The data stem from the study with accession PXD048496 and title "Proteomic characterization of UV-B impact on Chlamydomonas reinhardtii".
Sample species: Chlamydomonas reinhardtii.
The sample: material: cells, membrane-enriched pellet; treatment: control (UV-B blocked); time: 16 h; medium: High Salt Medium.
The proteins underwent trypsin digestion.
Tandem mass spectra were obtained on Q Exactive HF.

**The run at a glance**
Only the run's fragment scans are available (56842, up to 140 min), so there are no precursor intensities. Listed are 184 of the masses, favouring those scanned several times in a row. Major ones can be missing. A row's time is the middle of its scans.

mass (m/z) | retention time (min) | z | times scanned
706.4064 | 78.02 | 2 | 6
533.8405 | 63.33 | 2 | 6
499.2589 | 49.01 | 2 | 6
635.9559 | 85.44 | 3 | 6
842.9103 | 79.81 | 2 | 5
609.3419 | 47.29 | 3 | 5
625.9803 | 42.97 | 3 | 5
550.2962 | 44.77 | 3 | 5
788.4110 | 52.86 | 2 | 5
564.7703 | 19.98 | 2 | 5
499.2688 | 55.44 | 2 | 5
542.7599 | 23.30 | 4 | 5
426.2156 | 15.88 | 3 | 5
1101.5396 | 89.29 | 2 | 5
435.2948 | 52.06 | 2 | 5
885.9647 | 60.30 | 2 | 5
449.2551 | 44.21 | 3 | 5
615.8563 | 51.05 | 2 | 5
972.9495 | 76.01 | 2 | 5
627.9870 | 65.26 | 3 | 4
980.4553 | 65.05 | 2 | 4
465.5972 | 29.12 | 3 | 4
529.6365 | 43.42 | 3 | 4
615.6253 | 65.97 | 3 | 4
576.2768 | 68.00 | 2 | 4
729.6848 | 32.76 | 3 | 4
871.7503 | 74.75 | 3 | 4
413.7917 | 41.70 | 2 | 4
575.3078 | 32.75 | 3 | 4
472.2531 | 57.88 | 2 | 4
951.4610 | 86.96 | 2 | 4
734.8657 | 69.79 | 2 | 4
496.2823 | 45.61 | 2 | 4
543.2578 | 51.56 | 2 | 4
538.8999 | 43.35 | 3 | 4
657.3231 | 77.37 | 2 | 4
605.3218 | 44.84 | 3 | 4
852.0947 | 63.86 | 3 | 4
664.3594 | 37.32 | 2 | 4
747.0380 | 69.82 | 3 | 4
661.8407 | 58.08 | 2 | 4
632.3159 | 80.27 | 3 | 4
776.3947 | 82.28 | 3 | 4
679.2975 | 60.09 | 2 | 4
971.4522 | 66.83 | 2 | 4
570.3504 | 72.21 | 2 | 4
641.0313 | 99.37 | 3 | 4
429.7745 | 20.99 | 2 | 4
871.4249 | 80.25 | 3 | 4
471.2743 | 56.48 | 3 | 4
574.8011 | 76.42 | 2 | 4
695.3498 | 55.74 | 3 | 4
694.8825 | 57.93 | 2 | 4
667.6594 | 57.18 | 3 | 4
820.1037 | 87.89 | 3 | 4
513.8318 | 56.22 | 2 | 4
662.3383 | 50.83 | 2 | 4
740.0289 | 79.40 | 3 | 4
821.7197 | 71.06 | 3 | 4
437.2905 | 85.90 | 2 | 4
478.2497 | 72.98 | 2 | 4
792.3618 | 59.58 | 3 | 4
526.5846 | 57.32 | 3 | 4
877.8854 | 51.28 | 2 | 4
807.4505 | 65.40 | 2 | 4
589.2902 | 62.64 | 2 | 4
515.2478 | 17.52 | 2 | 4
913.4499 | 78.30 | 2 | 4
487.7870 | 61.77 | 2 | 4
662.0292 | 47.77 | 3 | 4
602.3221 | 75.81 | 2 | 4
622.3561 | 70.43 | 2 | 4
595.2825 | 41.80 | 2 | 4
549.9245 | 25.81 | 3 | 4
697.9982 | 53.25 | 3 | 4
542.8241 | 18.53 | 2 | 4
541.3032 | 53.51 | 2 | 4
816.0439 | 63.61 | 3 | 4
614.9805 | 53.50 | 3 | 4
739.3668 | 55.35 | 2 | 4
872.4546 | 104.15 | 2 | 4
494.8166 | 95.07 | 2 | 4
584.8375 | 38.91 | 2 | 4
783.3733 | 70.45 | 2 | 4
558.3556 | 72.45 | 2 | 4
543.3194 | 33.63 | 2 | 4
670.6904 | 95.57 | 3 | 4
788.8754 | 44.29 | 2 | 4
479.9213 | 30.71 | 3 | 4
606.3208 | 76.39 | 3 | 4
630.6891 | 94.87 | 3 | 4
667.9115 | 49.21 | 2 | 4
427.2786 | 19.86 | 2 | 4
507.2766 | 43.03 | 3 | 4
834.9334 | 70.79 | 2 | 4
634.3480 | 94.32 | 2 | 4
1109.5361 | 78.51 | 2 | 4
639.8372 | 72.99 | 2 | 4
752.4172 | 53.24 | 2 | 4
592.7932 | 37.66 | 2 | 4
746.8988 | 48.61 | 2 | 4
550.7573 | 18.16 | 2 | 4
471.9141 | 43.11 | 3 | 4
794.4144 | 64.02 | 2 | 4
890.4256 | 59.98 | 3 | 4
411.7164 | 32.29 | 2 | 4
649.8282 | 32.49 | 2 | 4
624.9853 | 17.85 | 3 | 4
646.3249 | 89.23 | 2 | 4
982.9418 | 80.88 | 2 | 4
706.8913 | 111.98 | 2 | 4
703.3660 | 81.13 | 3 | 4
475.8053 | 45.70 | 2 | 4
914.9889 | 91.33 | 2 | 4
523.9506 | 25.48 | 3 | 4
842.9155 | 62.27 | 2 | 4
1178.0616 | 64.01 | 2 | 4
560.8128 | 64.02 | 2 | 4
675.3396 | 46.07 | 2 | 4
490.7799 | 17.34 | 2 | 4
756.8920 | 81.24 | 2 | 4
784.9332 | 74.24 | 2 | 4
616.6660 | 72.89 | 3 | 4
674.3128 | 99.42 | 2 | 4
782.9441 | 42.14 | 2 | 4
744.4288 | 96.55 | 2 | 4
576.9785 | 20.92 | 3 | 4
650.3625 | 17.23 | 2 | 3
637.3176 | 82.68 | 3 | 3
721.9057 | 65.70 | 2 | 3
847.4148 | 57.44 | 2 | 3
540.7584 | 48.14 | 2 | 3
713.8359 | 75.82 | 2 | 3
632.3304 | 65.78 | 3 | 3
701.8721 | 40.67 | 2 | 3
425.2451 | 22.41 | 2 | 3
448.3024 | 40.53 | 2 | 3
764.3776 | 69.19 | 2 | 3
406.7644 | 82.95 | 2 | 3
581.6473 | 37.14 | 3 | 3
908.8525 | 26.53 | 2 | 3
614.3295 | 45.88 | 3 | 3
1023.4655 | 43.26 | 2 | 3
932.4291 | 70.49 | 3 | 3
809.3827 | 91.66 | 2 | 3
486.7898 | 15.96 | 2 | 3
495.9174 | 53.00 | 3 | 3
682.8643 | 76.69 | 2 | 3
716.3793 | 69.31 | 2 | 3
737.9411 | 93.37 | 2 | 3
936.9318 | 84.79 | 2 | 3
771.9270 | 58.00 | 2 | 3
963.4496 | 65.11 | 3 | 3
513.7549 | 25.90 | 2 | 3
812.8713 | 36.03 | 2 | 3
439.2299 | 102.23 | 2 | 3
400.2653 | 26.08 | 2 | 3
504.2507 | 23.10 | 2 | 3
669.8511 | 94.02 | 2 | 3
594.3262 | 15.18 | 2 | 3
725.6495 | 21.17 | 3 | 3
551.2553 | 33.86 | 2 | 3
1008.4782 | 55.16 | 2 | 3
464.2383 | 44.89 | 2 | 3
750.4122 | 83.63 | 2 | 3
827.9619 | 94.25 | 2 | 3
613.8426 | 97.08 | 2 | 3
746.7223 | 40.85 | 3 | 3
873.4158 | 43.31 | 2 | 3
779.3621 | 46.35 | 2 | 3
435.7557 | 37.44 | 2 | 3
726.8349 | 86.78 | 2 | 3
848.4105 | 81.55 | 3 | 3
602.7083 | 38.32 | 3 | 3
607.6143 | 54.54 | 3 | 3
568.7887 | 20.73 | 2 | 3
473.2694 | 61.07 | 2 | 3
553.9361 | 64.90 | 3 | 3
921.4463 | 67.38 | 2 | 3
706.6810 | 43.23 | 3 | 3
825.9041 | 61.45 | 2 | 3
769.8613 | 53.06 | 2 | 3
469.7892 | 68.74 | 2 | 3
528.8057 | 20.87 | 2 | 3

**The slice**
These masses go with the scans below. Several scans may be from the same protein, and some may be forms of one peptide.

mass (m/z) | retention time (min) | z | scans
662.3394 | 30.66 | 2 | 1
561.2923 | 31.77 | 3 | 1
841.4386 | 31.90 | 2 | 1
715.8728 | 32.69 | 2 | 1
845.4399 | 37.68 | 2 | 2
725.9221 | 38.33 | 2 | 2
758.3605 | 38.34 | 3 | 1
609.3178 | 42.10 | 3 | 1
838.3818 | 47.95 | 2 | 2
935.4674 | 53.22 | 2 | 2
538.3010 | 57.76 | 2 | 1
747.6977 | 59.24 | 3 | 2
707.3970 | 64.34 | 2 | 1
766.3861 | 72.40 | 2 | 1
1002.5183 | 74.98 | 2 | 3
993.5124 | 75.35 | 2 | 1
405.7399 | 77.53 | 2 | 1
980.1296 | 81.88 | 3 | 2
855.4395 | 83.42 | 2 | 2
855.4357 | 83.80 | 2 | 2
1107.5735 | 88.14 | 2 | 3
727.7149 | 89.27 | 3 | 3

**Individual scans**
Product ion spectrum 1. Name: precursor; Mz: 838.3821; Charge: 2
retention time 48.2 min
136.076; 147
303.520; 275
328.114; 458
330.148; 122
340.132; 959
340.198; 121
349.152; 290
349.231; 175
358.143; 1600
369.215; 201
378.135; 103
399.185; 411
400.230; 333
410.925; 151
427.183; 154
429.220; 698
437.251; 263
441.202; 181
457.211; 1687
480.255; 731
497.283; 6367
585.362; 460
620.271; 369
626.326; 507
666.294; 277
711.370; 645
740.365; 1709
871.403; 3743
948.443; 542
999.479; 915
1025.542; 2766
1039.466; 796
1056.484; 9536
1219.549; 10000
Assignments: 400.230 [y4] | 497.283 [y5] | 626.326 [y6] | 740.365 [y7] | 871.403 [y8] | 999.479 [y9] | 1056.484 [y10] | 1219.549 [y11] | 358.143 [b3] | 457.211 [b4] | 620.271 [b5] | 480.255 [y5-17] | 1039.466 [y10-17] | 340.132 [b3-18] | 330.148 [a3] | 349.152 [int. YGQ] | 136.076 [immonium Y]
Possible sequences:
- C[+39.9949]TLVYGQMNEPPGAR: moderate
Protein: ATP synthase subunit beta, mitochondrial (ATP2, P38482), if the peptide is right

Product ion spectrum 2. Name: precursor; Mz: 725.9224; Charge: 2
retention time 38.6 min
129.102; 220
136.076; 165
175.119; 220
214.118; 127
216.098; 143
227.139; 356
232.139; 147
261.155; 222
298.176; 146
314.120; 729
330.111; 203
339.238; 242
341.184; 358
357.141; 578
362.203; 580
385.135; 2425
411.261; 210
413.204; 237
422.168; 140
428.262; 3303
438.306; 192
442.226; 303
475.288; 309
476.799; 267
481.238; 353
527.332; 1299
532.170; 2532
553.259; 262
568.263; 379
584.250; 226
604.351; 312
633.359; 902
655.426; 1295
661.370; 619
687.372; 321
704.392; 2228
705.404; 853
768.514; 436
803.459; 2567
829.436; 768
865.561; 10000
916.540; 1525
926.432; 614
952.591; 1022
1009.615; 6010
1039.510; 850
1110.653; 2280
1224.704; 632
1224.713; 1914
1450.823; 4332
Assignments: 175.119 [y1] | 232.139 [y2] | 428.262 [y4] | 527.332 [y5] | 655.426 [y6] | 768.514 [y7] | 865.561 [y8] | 952.591 [y9] | 476.799 [y9^2] | 1009.615 [y10] | 1110.653 [y11] | 1224.704 [y12] | 227.139 [b2] | 341.184 [b3] | 442.226 [b4] | 604.351 [y12-17^2] | 481.238 [b5-18] | 568.263 [b6-18] | 214.118 [int. VN] | 216.098 [int. NT] | 298.176 [int. SPI] | 339.238 [int. PIK] | 438.306 [int. PIKV]
Possible sequences:
- [+27.9949]-VVNTGSPIKVPVGR: strong
Protein: ATP synthase subunit beta, mitochondrial (ATP2, P38482)

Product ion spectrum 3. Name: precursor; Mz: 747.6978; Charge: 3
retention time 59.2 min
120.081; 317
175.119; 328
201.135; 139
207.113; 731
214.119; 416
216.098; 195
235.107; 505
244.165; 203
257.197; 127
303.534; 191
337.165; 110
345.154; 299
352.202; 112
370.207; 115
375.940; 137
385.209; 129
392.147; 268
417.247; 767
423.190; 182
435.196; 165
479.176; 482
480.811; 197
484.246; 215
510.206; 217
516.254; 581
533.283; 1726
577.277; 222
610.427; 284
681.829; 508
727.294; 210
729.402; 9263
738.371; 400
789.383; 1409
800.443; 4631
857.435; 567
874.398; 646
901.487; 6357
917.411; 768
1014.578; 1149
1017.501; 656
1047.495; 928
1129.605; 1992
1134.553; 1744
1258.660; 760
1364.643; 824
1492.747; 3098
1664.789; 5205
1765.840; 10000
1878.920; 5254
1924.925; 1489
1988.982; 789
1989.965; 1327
Assignments: 175.119 [y1] | 417.247 [y3] | 1134.553 [y9] | 681.829 [y11^2] | 789.383 [y13^2] | 1664.789 [y14] | 1765.840 [y15] | 1878.920 [y16] | 235.107 [b2] | 917.411 [y7-17] | 1988.982 [y17-18] | 1989.965 [y17-17] | 345.154 [b3-18] | 207.113 [a2] | 216.098 [int. SQ] | 120.081 [immonium F]
Possible sequences:
- FSQLTSSQLDTVMRDDLER: very strong
Protein: Small ribosomal subunit protein uS13 (RPS18, P49202)
Probably co-isolated: SFEDLTAPVPNFR (2+, m/z 746.88): 479.176 [b4] | 533.283 [y4] | 729.402 [y6] | 800.443 [y7] | 901.487 [y8] | 1014.578 [y9] | 1129.605 [y10]

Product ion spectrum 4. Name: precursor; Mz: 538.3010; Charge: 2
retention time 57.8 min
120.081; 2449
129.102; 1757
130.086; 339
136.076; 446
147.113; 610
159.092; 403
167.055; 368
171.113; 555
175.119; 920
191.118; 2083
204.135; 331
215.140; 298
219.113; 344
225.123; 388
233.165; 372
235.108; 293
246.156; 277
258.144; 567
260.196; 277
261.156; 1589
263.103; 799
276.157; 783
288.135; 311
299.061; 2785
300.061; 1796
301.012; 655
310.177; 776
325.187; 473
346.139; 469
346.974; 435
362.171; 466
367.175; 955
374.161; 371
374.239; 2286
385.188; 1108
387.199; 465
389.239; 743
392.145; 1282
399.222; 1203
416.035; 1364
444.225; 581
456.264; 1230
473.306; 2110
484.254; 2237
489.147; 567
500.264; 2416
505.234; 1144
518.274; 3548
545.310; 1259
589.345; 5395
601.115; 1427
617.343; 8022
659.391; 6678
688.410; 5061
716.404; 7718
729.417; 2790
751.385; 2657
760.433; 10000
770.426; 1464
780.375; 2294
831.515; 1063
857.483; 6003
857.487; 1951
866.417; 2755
Assignments: 147.113 [y1] | 204.135 [y2] | 261.156 [y3] | 374.239 [y4] | 473.306 [y5] | 659.391 [y6] | 760.433 [y7] | 857.487 [y8] | 219.113 [b2] | 129.102 [y1-18] | 130.086 [y1-17] | 191.118 [a2] | 367.175 [int. PTW-18] | 385.188 [int. PTW] | 456.264 [int. WVIG] | 484.254 [int. PTWV] | 120.081 [immonium F] | 159.092 [immonium W]
Possible sequences:
- AFPTWVIGGK: very strong
Protein: Lumen thiol oxidase 1 (LTO1, A8JDQ9)

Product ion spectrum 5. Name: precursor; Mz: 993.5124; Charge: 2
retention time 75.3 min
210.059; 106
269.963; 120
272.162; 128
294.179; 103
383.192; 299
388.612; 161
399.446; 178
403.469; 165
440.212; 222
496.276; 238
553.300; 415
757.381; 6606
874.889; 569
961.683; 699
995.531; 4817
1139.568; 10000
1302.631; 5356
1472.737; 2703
Assignments: 757.381 [y7] | 1139.568 [y11] | 1302.631 [y12] | 1472.737 [y14] | 272.162 [b3] | 383.192 [b4-18] | 496.276 [b5-18] | 553.300 [b6-18]
Possible sequences:
- SIAELGIYPAVDPLD[-18.0106]STSR: very weak
- SIAELGIYPAVDPLDSTS[-18.0106]R: very weak
- SIAELGIYPAVDPLDS[-18.0106]TSR: very weak
Protein: ATP synthase subunit beta, mitochondrial (ATP2, P38482), if the peptide is right

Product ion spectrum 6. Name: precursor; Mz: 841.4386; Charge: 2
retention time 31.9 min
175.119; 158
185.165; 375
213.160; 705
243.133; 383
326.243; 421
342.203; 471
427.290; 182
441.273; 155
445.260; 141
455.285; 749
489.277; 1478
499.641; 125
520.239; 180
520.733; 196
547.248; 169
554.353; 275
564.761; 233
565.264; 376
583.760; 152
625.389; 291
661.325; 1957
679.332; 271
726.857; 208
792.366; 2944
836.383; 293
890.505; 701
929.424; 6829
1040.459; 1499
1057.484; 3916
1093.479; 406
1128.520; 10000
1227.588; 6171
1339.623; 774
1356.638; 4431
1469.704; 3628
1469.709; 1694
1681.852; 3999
Assignments: 175.119 [y1] | 489.277 [y4] | 661.325 [y6] | 792.366 [y7] | 929.424 [y8] | 1057.484 [y9] | 1128.520 [y10] | 564.761 [y10^2] | 1227.588 [y11] | 1356.638 [y12] | 1469.709 [y13] | 213.160 [b2] | 326.243 [b3] | 455.285 [b4] | 554.353 [b5] | 625.389 [b6] | 890.505 [b8] | 1040.459 [y9-17] | 520.239 [y9-18^2] | 520.733 [y9-17^2] | 185.165 [a2] | 427.290 [a4] | 243.133 [int. LE] | 342.203 [int. VLE] | 441.273 [int. VLEV]
Possible sequences:
- LVLEVAQHMGDNTVR: very strong
Protein: ATP synthase subunit beta, mitochondrial (ATP2, P38482)

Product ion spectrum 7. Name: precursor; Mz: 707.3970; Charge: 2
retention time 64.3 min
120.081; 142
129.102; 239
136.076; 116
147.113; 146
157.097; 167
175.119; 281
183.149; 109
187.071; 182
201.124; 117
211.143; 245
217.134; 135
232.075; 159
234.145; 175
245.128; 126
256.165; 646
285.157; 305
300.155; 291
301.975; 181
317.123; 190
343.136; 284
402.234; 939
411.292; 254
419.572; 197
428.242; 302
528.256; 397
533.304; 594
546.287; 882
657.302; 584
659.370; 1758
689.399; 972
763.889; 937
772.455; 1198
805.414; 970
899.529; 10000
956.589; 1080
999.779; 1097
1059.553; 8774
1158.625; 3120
Assignments: 175.119 [y1] | 533.304 [y5] | 689.399 [y7] | 899.529 [y9] | 1059.553 [y10] | 1158.625 [y11] | 157.097 [b2] | 256.165 [b3] | 245.128 [y2-17] | 129.102 [a2] | 183.149 [int. PL-28] | 211.143 [int. PL]
Possible sequences:
- GVVVC[+57.0215]PLGVLTGSR: very strong
Protein: Phospholipase A-2-activating protein (CHLRE_09g389912v5, A0A2K3DE20)

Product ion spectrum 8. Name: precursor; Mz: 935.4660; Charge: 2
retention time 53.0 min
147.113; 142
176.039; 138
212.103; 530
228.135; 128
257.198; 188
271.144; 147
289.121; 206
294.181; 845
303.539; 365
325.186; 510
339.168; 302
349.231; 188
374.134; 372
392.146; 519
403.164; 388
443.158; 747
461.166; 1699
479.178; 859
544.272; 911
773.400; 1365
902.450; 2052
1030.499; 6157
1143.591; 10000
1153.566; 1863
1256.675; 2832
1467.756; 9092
Assignments: 773.400 [y6] | 902.450 [y7] | 1030.499 [y9] | 1143.591 [y10] | 1256.675 [y11] | 1467.756 [y13] | 176.039 [b1] | 289.121 [b2] | 403.164 [b3] | 339.168 [b3-64] | 212.103 [int. NP] | 228.135 [int. LN] | 325.186 [int. LNP]
Possible sequences:
- [+27.9949]-M[+15.9949]LNPNIIGAEHYNIAR: strong
Protein: ATP synthase subunit beta, mitochondrial (ATP2, P38482)

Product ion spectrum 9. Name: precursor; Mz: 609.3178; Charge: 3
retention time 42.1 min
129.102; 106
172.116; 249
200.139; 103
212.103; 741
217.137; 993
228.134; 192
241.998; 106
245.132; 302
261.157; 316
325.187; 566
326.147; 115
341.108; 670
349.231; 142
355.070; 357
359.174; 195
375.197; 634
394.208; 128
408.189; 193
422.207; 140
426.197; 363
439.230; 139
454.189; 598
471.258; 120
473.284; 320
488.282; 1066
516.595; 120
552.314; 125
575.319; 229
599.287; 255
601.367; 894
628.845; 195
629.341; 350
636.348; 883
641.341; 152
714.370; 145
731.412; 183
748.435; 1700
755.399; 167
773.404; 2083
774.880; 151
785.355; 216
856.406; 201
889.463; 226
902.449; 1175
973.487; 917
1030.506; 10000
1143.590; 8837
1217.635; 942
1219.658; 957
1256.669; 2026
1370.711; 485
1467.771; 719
Against scan 8, this peptide measures about 43.99 Da lighter. Shared peaks include that scan's y6, y7, y9, y10, y11 and y13. Moved by the same mass: scan 8's b2 to 245.132, b3 to 359.174.
Assignments: 473.284 [y4] | 636.348 [y5] | 773.404 [y6] | 902.449 [y7] | 973.487 [y8] | 1030.506 [y9] | 1143.590 [y10] | 1256.669 [y11] | 628.845 [y11^2] | 1370.711 [y12] | 1467.771 [y13] | 245.132 [b2] | 359.174 [b3] | 217.137 [a2] | 200.139 [int. LN-28] | 212.103 [int. NP] | 228.134 [int. LN] | 325.187 [int. LNP] | 326.147 [int. NPN] | 439.230 [int. LNPN]
Possible sequences:
- MLNPNIIGAEHYNIAR: very strong
Protein: ATP synthase subunit beta, mitochondrial (ATP2, P38482)

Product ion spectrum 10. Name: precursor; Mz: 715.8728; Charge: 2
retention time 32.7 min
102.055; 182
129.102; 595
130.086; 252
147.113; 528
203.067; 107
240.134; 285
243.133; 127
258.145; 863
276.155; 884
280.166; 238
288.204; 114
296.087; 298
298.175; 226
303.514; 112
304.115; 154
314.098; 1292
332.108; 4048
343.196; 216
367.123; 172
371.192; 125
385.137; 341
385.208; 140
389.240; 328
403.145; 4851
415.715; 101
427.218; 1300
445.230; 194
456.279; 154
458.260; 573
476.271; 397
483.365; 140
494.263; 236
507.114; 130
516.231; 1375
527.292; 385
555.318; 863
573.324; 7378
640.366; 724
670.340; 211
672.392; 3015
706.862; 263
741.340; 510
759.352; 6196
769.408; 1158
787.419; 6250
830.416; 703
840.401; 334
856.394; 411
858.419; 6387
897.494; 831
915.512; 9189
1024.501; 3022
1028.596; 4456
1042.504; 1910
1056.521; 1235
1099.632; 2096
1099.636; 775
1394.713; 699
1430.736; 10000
Assignments: 147.113 [y1] | 276.155 [y2] | 389.240 [y3] | 476.271 [y4] | 573.324 [y5] | 672.392 [y6] | 787.419 [y7] | 915.512 [y8] | 458.260 [y8^2] | 1028.596 [y9] | 1099.636 [y10] | 203.067 [b2] | 332.108 [b3] | 403.145 [b4] | 516.231 [b5] | 759.352 [b7] | 858.419 [b8] | 1042.504 [b10] | 129.102 [y1-18] | 130.086 [y1-17] | 258.145 [y2-18] | 555.318 [y5-18] | 769.408 [y7-18] | 385.208 [y7-18^2] | 314.098 [b3-18] | 385.137 [b4-18] | 741.340 [b7-18] | 840.401 [b8-18] | 1024.501 [b10-18] | 304.115 [a3] | 706.862 [precursor-18^2] | 1430.736 [precursor] | 243.133 [int. LE] | 280.166 [int. PSL-18] | 298.175 [int. PSL] | 343.196 [int. KDV] | 427.218 [int. PSLE] | 456.279 [int. LKDV] | 102.055 [immonium E]
Possible sequences:
- [+27.9949]-SSEALKDVPSLEK: strong
Protein: ATP synthase subunit beta, mitochondrial (ATP2, P38482)

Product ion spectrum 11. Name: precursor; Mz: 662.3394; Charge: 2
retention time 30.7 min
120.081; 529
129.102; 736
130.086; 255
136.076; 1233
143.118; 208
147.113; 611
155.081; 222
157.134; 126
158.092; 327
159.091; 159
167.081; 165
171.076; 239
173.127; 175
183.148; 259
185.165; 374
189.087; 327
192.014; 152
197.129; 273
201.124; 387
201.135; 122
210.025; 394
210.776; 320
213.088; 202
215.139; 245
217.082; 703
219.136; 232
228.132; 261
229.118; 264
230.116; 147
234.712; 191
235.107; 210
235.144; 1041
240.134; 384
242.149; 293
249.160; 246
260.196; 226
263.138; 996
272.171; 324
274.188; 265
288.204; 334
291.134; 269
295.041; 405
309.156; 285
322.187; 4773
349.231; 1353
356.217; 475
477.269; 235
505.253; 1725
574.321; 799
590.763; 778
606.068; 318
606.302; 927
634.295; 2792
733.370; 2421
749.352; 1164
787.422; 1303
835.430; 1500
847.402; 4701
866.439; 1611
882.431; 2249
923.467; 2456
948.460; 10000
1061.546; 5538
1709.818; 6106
Assignments: 505.253 [y4] | 634.295 [y5] | 733.370 [y6] | 847.402 [y7] | 948.460 [y8] | 1061.546 [y9] | 263.138 [b2] | 477.269 [b4] | 158.092 [y1-17] | 235.144 [a2] | 197.129 [int. LT-18] | 201.124 [int. VE-28] | 215.139 [int. LT] | 229.118 [int. VE] | 136.076 [immonium Y]
Possible sequences:
- VYLTNVEGIC[+57.0215]R: very strong
Protein: MATH domain-containing protein (CHLRE_12g494000v5, A0A2K3D1U9)

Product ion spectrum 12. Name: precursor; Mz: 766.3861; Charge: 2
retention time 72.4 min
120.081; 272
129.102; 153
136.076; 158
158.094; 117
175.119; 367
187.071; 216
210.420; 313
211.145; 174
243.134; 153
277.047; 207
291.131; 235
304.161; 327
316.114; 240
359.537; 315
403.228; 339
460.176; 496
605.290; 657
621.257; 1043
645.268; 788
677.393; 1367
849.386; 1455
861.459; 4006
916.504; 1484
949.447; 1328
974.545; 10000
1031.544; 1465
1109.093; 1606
Assignments: 175.119 [y1] | 403.228 [y3] | 605.290 [y5] | 916.504 [y8] | 1031.544 [y9] | 187.071 [b2] | 316.114 [b3] | 158.094 [y1-17]
Possible sequences:
- ADELADIVVSDIDR via the M+1 peak: very strong
Protein: Phospholipid:diacylglycerol transferase (PDAT1, H6V961)

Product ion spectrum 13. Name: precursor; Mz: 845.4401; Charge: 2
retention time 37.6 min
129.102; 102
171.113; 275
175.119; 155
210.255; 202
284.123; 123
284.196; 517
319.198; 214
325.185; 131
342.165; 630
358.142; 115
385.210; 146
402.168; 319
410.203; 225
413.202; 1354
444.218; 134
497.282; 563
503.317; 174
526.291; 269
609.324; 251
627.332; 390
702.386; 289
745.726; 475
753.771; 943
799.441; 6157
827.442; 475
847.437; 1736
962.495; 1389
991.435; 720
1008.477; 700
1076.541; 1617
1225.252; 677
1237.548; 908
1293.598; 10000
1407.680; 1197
Assignments: 175.119 [y1] | 702.386 [y7] | 799.441 [y8] | 962.495 [y9] | 1076.541 [y10] | 1293.598 [y12] | 171.113 [b2] | 284.196 [b3]
Possible sequences:
- AVLIGC[+57.0215]NYPGTNAALR: very strong
Protein: Peptidase C14 caspase domain-containing protein (CHLRE_03g184700v5, A8IRH4)

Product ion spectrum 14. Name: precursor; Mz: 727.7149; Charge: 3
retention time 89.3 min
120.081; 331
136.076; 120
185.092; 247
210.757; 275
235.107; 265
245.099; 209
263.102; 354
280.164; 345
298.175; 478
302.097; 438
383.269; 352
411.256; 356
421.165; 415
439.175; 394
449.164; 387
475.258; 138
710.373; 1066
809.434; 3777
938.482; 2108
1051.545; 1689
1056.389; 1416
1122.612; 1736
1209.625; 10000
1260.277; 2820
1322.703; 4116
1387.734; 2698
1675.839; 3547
Assignments: 710.373 [y6] | 809.434 [y7] | 938.482 [y8] | 1051.545 [y9] | 1122.612 [y10] | 1209.625 [y11] | 1322.703 [y12] | 263.102 [b2] | 449.164 [b4] | 235.107 [a2] | 185.092 [int. PS] | 280.164 [int. LPS-18] | 298.175 [int. LPS] | 302.097 [int. DGE] | 411.256 [int. LPSI] | 120.081 [immonium F]
Possible sequences:
- FDGELPSILSALEVQGHNVR: strong
Protein: ATP synthase subunit beta, mitochondrial (ATP2, P38482)

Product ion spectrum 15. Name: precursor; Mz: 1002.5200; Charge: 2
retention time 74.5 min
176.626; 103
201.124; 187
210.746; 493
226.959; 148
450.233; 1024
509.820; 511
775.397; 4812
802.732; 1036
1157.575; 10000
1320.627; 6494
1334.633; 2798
Assignments: 450.233 [y4] | 775.397 [y7] | 1157.575 [y11] | 201.124 [b2]
Possible sequences:
- SIAELGIYPAVDPLDSTSR: strong
Protein: ATP synthase subunit beta, mitochondrial (ATP2, P38482)

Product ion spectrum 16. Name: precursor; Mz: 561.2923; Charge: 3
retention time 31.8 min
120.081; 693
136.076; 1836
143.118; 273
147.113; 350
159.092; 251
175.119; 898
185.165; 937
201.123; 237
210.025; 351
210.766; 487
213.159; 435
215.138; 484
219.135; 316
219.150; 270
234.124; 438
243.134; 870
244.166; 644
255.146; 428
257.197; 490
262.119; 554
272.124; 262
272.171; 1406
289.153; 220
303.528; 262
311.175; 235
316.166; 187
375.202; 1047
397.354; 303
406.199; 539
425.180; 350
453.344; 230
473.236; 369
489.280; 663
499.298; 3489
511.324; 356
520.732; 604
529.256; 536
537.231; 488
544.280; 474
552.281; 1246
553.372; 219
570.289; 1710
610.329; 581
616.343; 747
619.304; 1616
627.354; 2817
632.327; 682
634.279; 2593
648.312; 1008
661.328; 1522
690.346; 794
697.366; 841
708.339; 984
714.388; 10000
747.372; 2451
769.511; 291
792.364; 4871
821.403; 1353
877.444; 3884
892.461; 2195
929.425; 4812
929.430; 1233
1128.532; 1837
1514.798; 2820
The same neutral mass as scan 6, at another charge and at about the same time. Recurring here: that scan's b2, y1, y4, y6, y7, y8 and y10.
Assignments: 175.119 [y1] | 489.280 [y4] | 661.328 [y6] | 792.364 [y7] | 929.425 [y8] | 1128.532 [y10] | 213.159 [b2] | 520.732 [y9-17^2] | 185.165 [a2]
Possible sequences:
- LVLEVAQHMGDNTVR: very strong
Protein: ATP synthase subunit beta, mitochondrial (ATP2, P38482)

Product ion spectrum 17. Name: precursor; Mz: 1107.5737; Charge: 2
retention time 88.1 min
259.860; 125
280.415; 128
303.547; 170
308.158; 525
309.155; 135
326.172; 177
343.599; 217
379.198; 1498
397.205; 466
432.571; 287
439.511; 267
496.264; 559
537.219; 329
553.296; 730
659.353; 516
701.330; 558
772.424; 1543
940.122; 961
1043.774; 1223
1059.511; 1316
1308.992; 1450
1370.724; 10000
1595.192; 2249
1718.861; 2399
Assignments: 659.353 [y6] | 772.424 [y7] | 1370.724 [y13] | 1718.861 [y16] | 326.172 [b3] | 397.205 [b4] | 553.296 [b6] | 308.158 [b3-18] | 379.198 [b4-18]
Possible sequences:
- [+27.9949]-IPSAVGYQPTLATDLGGLQER: weak
Protein: ATP synthase subunit beta, mitochondrial (ATP2, P38482), if the peptide is right

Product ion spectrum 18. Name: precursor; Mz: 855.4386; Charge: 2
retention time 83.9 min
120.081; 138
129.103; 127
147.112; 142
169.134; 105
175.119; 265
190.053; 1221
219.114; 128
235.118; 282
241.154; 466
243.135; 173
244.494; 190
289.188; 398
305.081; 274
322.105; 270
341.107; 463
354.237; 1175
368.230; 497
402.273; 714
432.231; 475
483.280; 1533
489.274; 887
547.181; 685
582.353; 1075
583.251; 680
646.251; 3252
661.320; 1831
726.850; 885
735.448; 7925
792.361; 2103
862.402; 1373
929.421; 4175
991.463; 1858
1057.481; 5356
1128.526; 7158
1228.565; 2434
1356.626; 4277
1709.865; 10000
Relative to scan 6, this peptide measures about 28.00 Da heavier. Recurring here: scan 6's y1, y4, y6, y7, y8, y9, y10 and y12. Shifted by that mass: scan 6's b2 to 241.154, b3 to 354.237, b4 to 483.280, b5 to 582.353.
Assignments: 175.119 [y1] | 489.274 [y4] | 661.320 [y6] | 792.361 [y7] | 929.421 [y8] | 1057.481 [y9] | 1128.526 [y10] | 1356.626 [y12] | 241.154 [b2] | 354.237 [b3] | 483.280 [b4] | 582.353 [b5] | 726.850 [y13-17^2] | 1709.865 [precursor]
Possible sequences:
- [+27.9949]-LVLEVAQHMGDNTVR: strong
Protein: ATP synthase subunit beta, mitochondrial (ATP2, P38482)

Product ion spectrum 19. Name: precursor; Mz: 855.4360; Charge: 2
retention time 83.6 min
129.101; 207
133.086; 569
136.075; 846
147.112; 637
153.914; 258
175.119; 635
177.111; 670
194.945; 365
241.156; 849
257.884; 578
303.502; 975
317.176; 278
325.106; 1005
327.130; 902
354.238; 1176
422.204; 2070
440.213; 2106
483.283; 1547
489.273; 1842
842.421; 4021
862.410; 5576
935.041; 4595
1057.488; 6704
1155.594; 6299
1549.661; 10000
Assignments: 175.119 [y1] | 489.273 [y4] | 1057.488 [y9] | 241.156 [b2] | 354.238 [b3] | 483.283 [b4]
Possible sequences:
- [+27.9949]-LVLEVAQHMGDNTVR: very weak
Protein: ATP synthase subunit beta, mitochondrial (ATP2, P38482), if the peptide is right

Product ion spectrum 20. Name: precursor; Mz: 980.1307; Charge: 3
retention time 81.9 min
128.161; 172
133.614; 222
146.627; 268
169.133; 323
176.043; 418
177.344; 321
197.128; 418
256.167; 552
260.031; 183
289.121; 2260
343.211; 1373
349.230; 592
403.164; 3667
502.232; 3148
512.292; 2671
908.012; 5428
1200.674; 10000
Assignments: 512.292 [y4] | 289.121 [b2] | 403.164 [b3] | 502.232 [b4]
Possible sequences:
- [+27.9949]-IM[+15.9949]NVIGEPVDEQGPIEC[+57.0215]SEVWSIHR: weak
Protein: ATP synthase subunit beta, mitochondrial (ATP2, P38482), if the peptide is right

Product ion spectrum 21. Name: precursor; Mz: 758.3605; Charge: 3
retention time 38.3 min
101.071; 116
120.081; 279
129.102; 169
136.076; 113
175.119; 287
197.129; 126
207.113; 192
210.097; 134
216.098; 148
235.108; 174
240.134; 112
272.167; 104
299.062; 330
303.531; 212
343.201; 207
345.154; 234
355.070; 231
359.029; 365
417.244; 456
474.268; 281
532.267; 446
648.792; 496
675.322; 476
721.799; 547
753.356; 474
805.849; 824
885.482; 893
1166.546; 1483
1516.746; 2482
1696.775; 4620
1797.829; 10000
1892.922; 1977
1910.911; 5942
Assignments: 175.119 [y1] | 417.244 [y3] | 532.267 [y4] | 1166.546 [y9] | 1696.775 [y14] | 1797.829 [y15] | 1910.911 [y16] | 235.108 [b2] | 753.356 [y12-17^2] | 1892.922 [y16-18] | 345.154 [b3-18] | 207.113 [a2] | 216.098 [int. SQ] | 101.071 [immonium Q] | 120.081 [immonium F]
Possible sequences:
- FSQLTSSQLDTVM[+31.9898]RDDLER: very weak
Protein: Small ribosomal subunit protein uS13 (RPS18, P49202), if the peptide is right

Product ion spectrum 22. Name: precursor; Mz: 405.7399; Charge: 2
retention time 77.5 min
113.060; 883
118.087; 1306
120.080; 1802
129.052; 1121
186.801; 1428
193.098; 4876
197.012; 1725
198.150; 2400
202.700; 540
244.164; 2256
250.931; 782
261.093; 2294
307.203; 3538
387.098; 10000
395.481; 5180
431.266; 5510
Assignments: 244.164 [y2]
Possible sequences:
- TPLPSAPK: very weak
Protein: Phospholipid:diacylglycerol transferase (PDAT1, H6V961), if the peptide is right

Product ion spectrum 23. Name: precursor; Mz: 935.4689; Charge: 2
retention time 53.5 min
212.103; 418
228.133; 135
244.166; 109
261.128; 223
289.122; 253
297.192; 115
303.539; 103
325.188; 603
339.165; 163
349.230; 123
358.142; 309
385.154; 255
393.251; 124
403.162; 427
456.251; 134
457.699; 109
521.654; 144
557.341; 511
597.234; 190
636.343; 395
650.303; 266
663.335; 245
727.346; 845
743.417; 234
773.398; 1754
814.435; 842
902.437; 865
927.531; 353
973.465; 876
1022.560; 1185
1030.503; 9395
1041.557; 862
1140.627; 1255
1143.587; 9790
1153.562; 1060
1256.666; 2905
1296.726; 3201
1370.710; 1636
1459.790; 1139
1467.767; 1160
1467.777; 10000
Same precursor as scan 8. Recurring here: that scan's b2, b3, y6, y7, y9, y10, y11 and y13.
Assignments: 636.343 [y5] | 773.398 [y6] | 902.437 [y7] | 1030.503 [y9] | 1143.587 [y10] | 1256.666 [y11] | 1370.710 [y12] | 1467.767 [y13] | 289.122 [b2] | 403.162 [b3] | 727.346 [b6] | 456.251 [y4-17] | 339.165 [b3-64] | 385.154 [b3-18] | 597.234 [b5-17] | 261.128 [a2] | 212.103 [int. NP] | 228.133 [int. LN] | 325.188 [int. LNP]
Possible sequences:
- [+27.9949]-M[+15.9949]LNPNIIGAEHYNIAR: moderate
Protein: ATP synthase subunit beta, mitochondrial (ATP2, P38482), if the peptide is right

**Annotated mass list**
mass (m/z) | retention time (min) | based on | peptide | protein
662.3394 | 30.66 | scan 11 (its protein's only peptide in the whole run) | VYLTNVEGIC[+57.0215]R | MATH domain-containing protein (A0A2K3D1U9) (rests on one peptide)
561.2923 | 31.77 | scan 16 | LVLEVAQHMGDNTVR | ATP2
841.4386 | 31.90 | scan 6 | LVLEVAQHMGDNTVR | ATP2
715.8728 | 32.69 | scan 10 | [+27.9949]-SSEALKDVPSLEK | ATP2
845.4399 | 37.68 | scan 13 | AVLIGC[+57.0215]NYPGTNAALR | Peptidase C14 caspase domain-containing protein (A8IRH4)
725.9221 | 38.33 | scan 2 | [+27.9949]-VVNTGSPIKVPVGR | ATP2
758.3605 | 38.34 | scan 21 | FSQLTSSQLDTVM[+31.9898]RDDLER (only a guess) | RPS18, if the peptide is right
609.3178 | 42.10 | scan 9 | MLNPNIIGAEHYNIAR | ATP2
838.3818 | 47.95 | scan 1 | C[+39.9949]TLVYGQMNEPPGAR (uncertain) | ATP2, if the peptide is right
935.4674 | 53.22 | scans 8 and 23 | [+27.9949]-M[+15.9949]LNPNIIGAEHYNIAR | ATP2
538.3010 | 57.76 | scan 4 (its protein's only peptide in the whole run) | AFPTWVIGGK | LTO1 (rests on one peptide)
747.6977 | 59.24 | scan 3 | FSQLTSSQLDTVMRDDLER | RPS18
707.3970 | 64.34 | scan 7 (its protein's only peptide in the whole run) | GVVVC[+57.0215]PLGVLTGSR | Phospholipase A-2-activating protein (A0A2K3DE20) (rests on one peptide)
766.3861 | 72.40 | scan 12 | ADELADIVVSDIDR via the M+1 peak | PDAT1
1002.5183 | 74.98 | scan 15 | SIAELGIYPAVDPLDSTSR | ATP2
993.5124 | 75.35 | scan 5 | SIAELGIYPAVDPLD[-18.0106]STSR (only a guess) | ATP2, if the peptide is right
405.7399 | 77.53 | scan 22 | TPLPSAPK (only a guess) | PDAT1, if the peptide is right
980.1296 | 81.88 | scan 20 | [+27.9949]-IM[+15.9949]NVIGEPVDEQGPIEC[+57.0215]SEVWSIHR (only a guess) | ATP2, if the peptide is right
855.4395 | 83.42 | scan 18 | [+27.9949]-LVLEVAQHMGDNTVR | ATP2
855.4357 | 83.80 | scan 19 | [+27.9949]-LVLEVAQHMGDNTVR (only a guess) | ATP2, if the peptide is right
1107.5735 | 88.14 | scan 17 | [+27.9949]-IPSAVGYQPTLATDLGGLQER (only a guess) | ATP2, if the peptide is right
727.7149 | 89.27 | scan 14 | FDGELPSILSALEVQGHNVR | ATP2

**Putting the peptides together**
- Scans 2, 6, 8, 9, 10, 14, 15, 16 and 18: 6 peptides of ATP synthase subunit beta, mitochondrial (ATP2, P38482). These scans cover residues 52-86, 102-115, 367-401 and 518-530 of its 574 residues. Scans 1, 5, 17, 19, 20 and 23 may belong here too.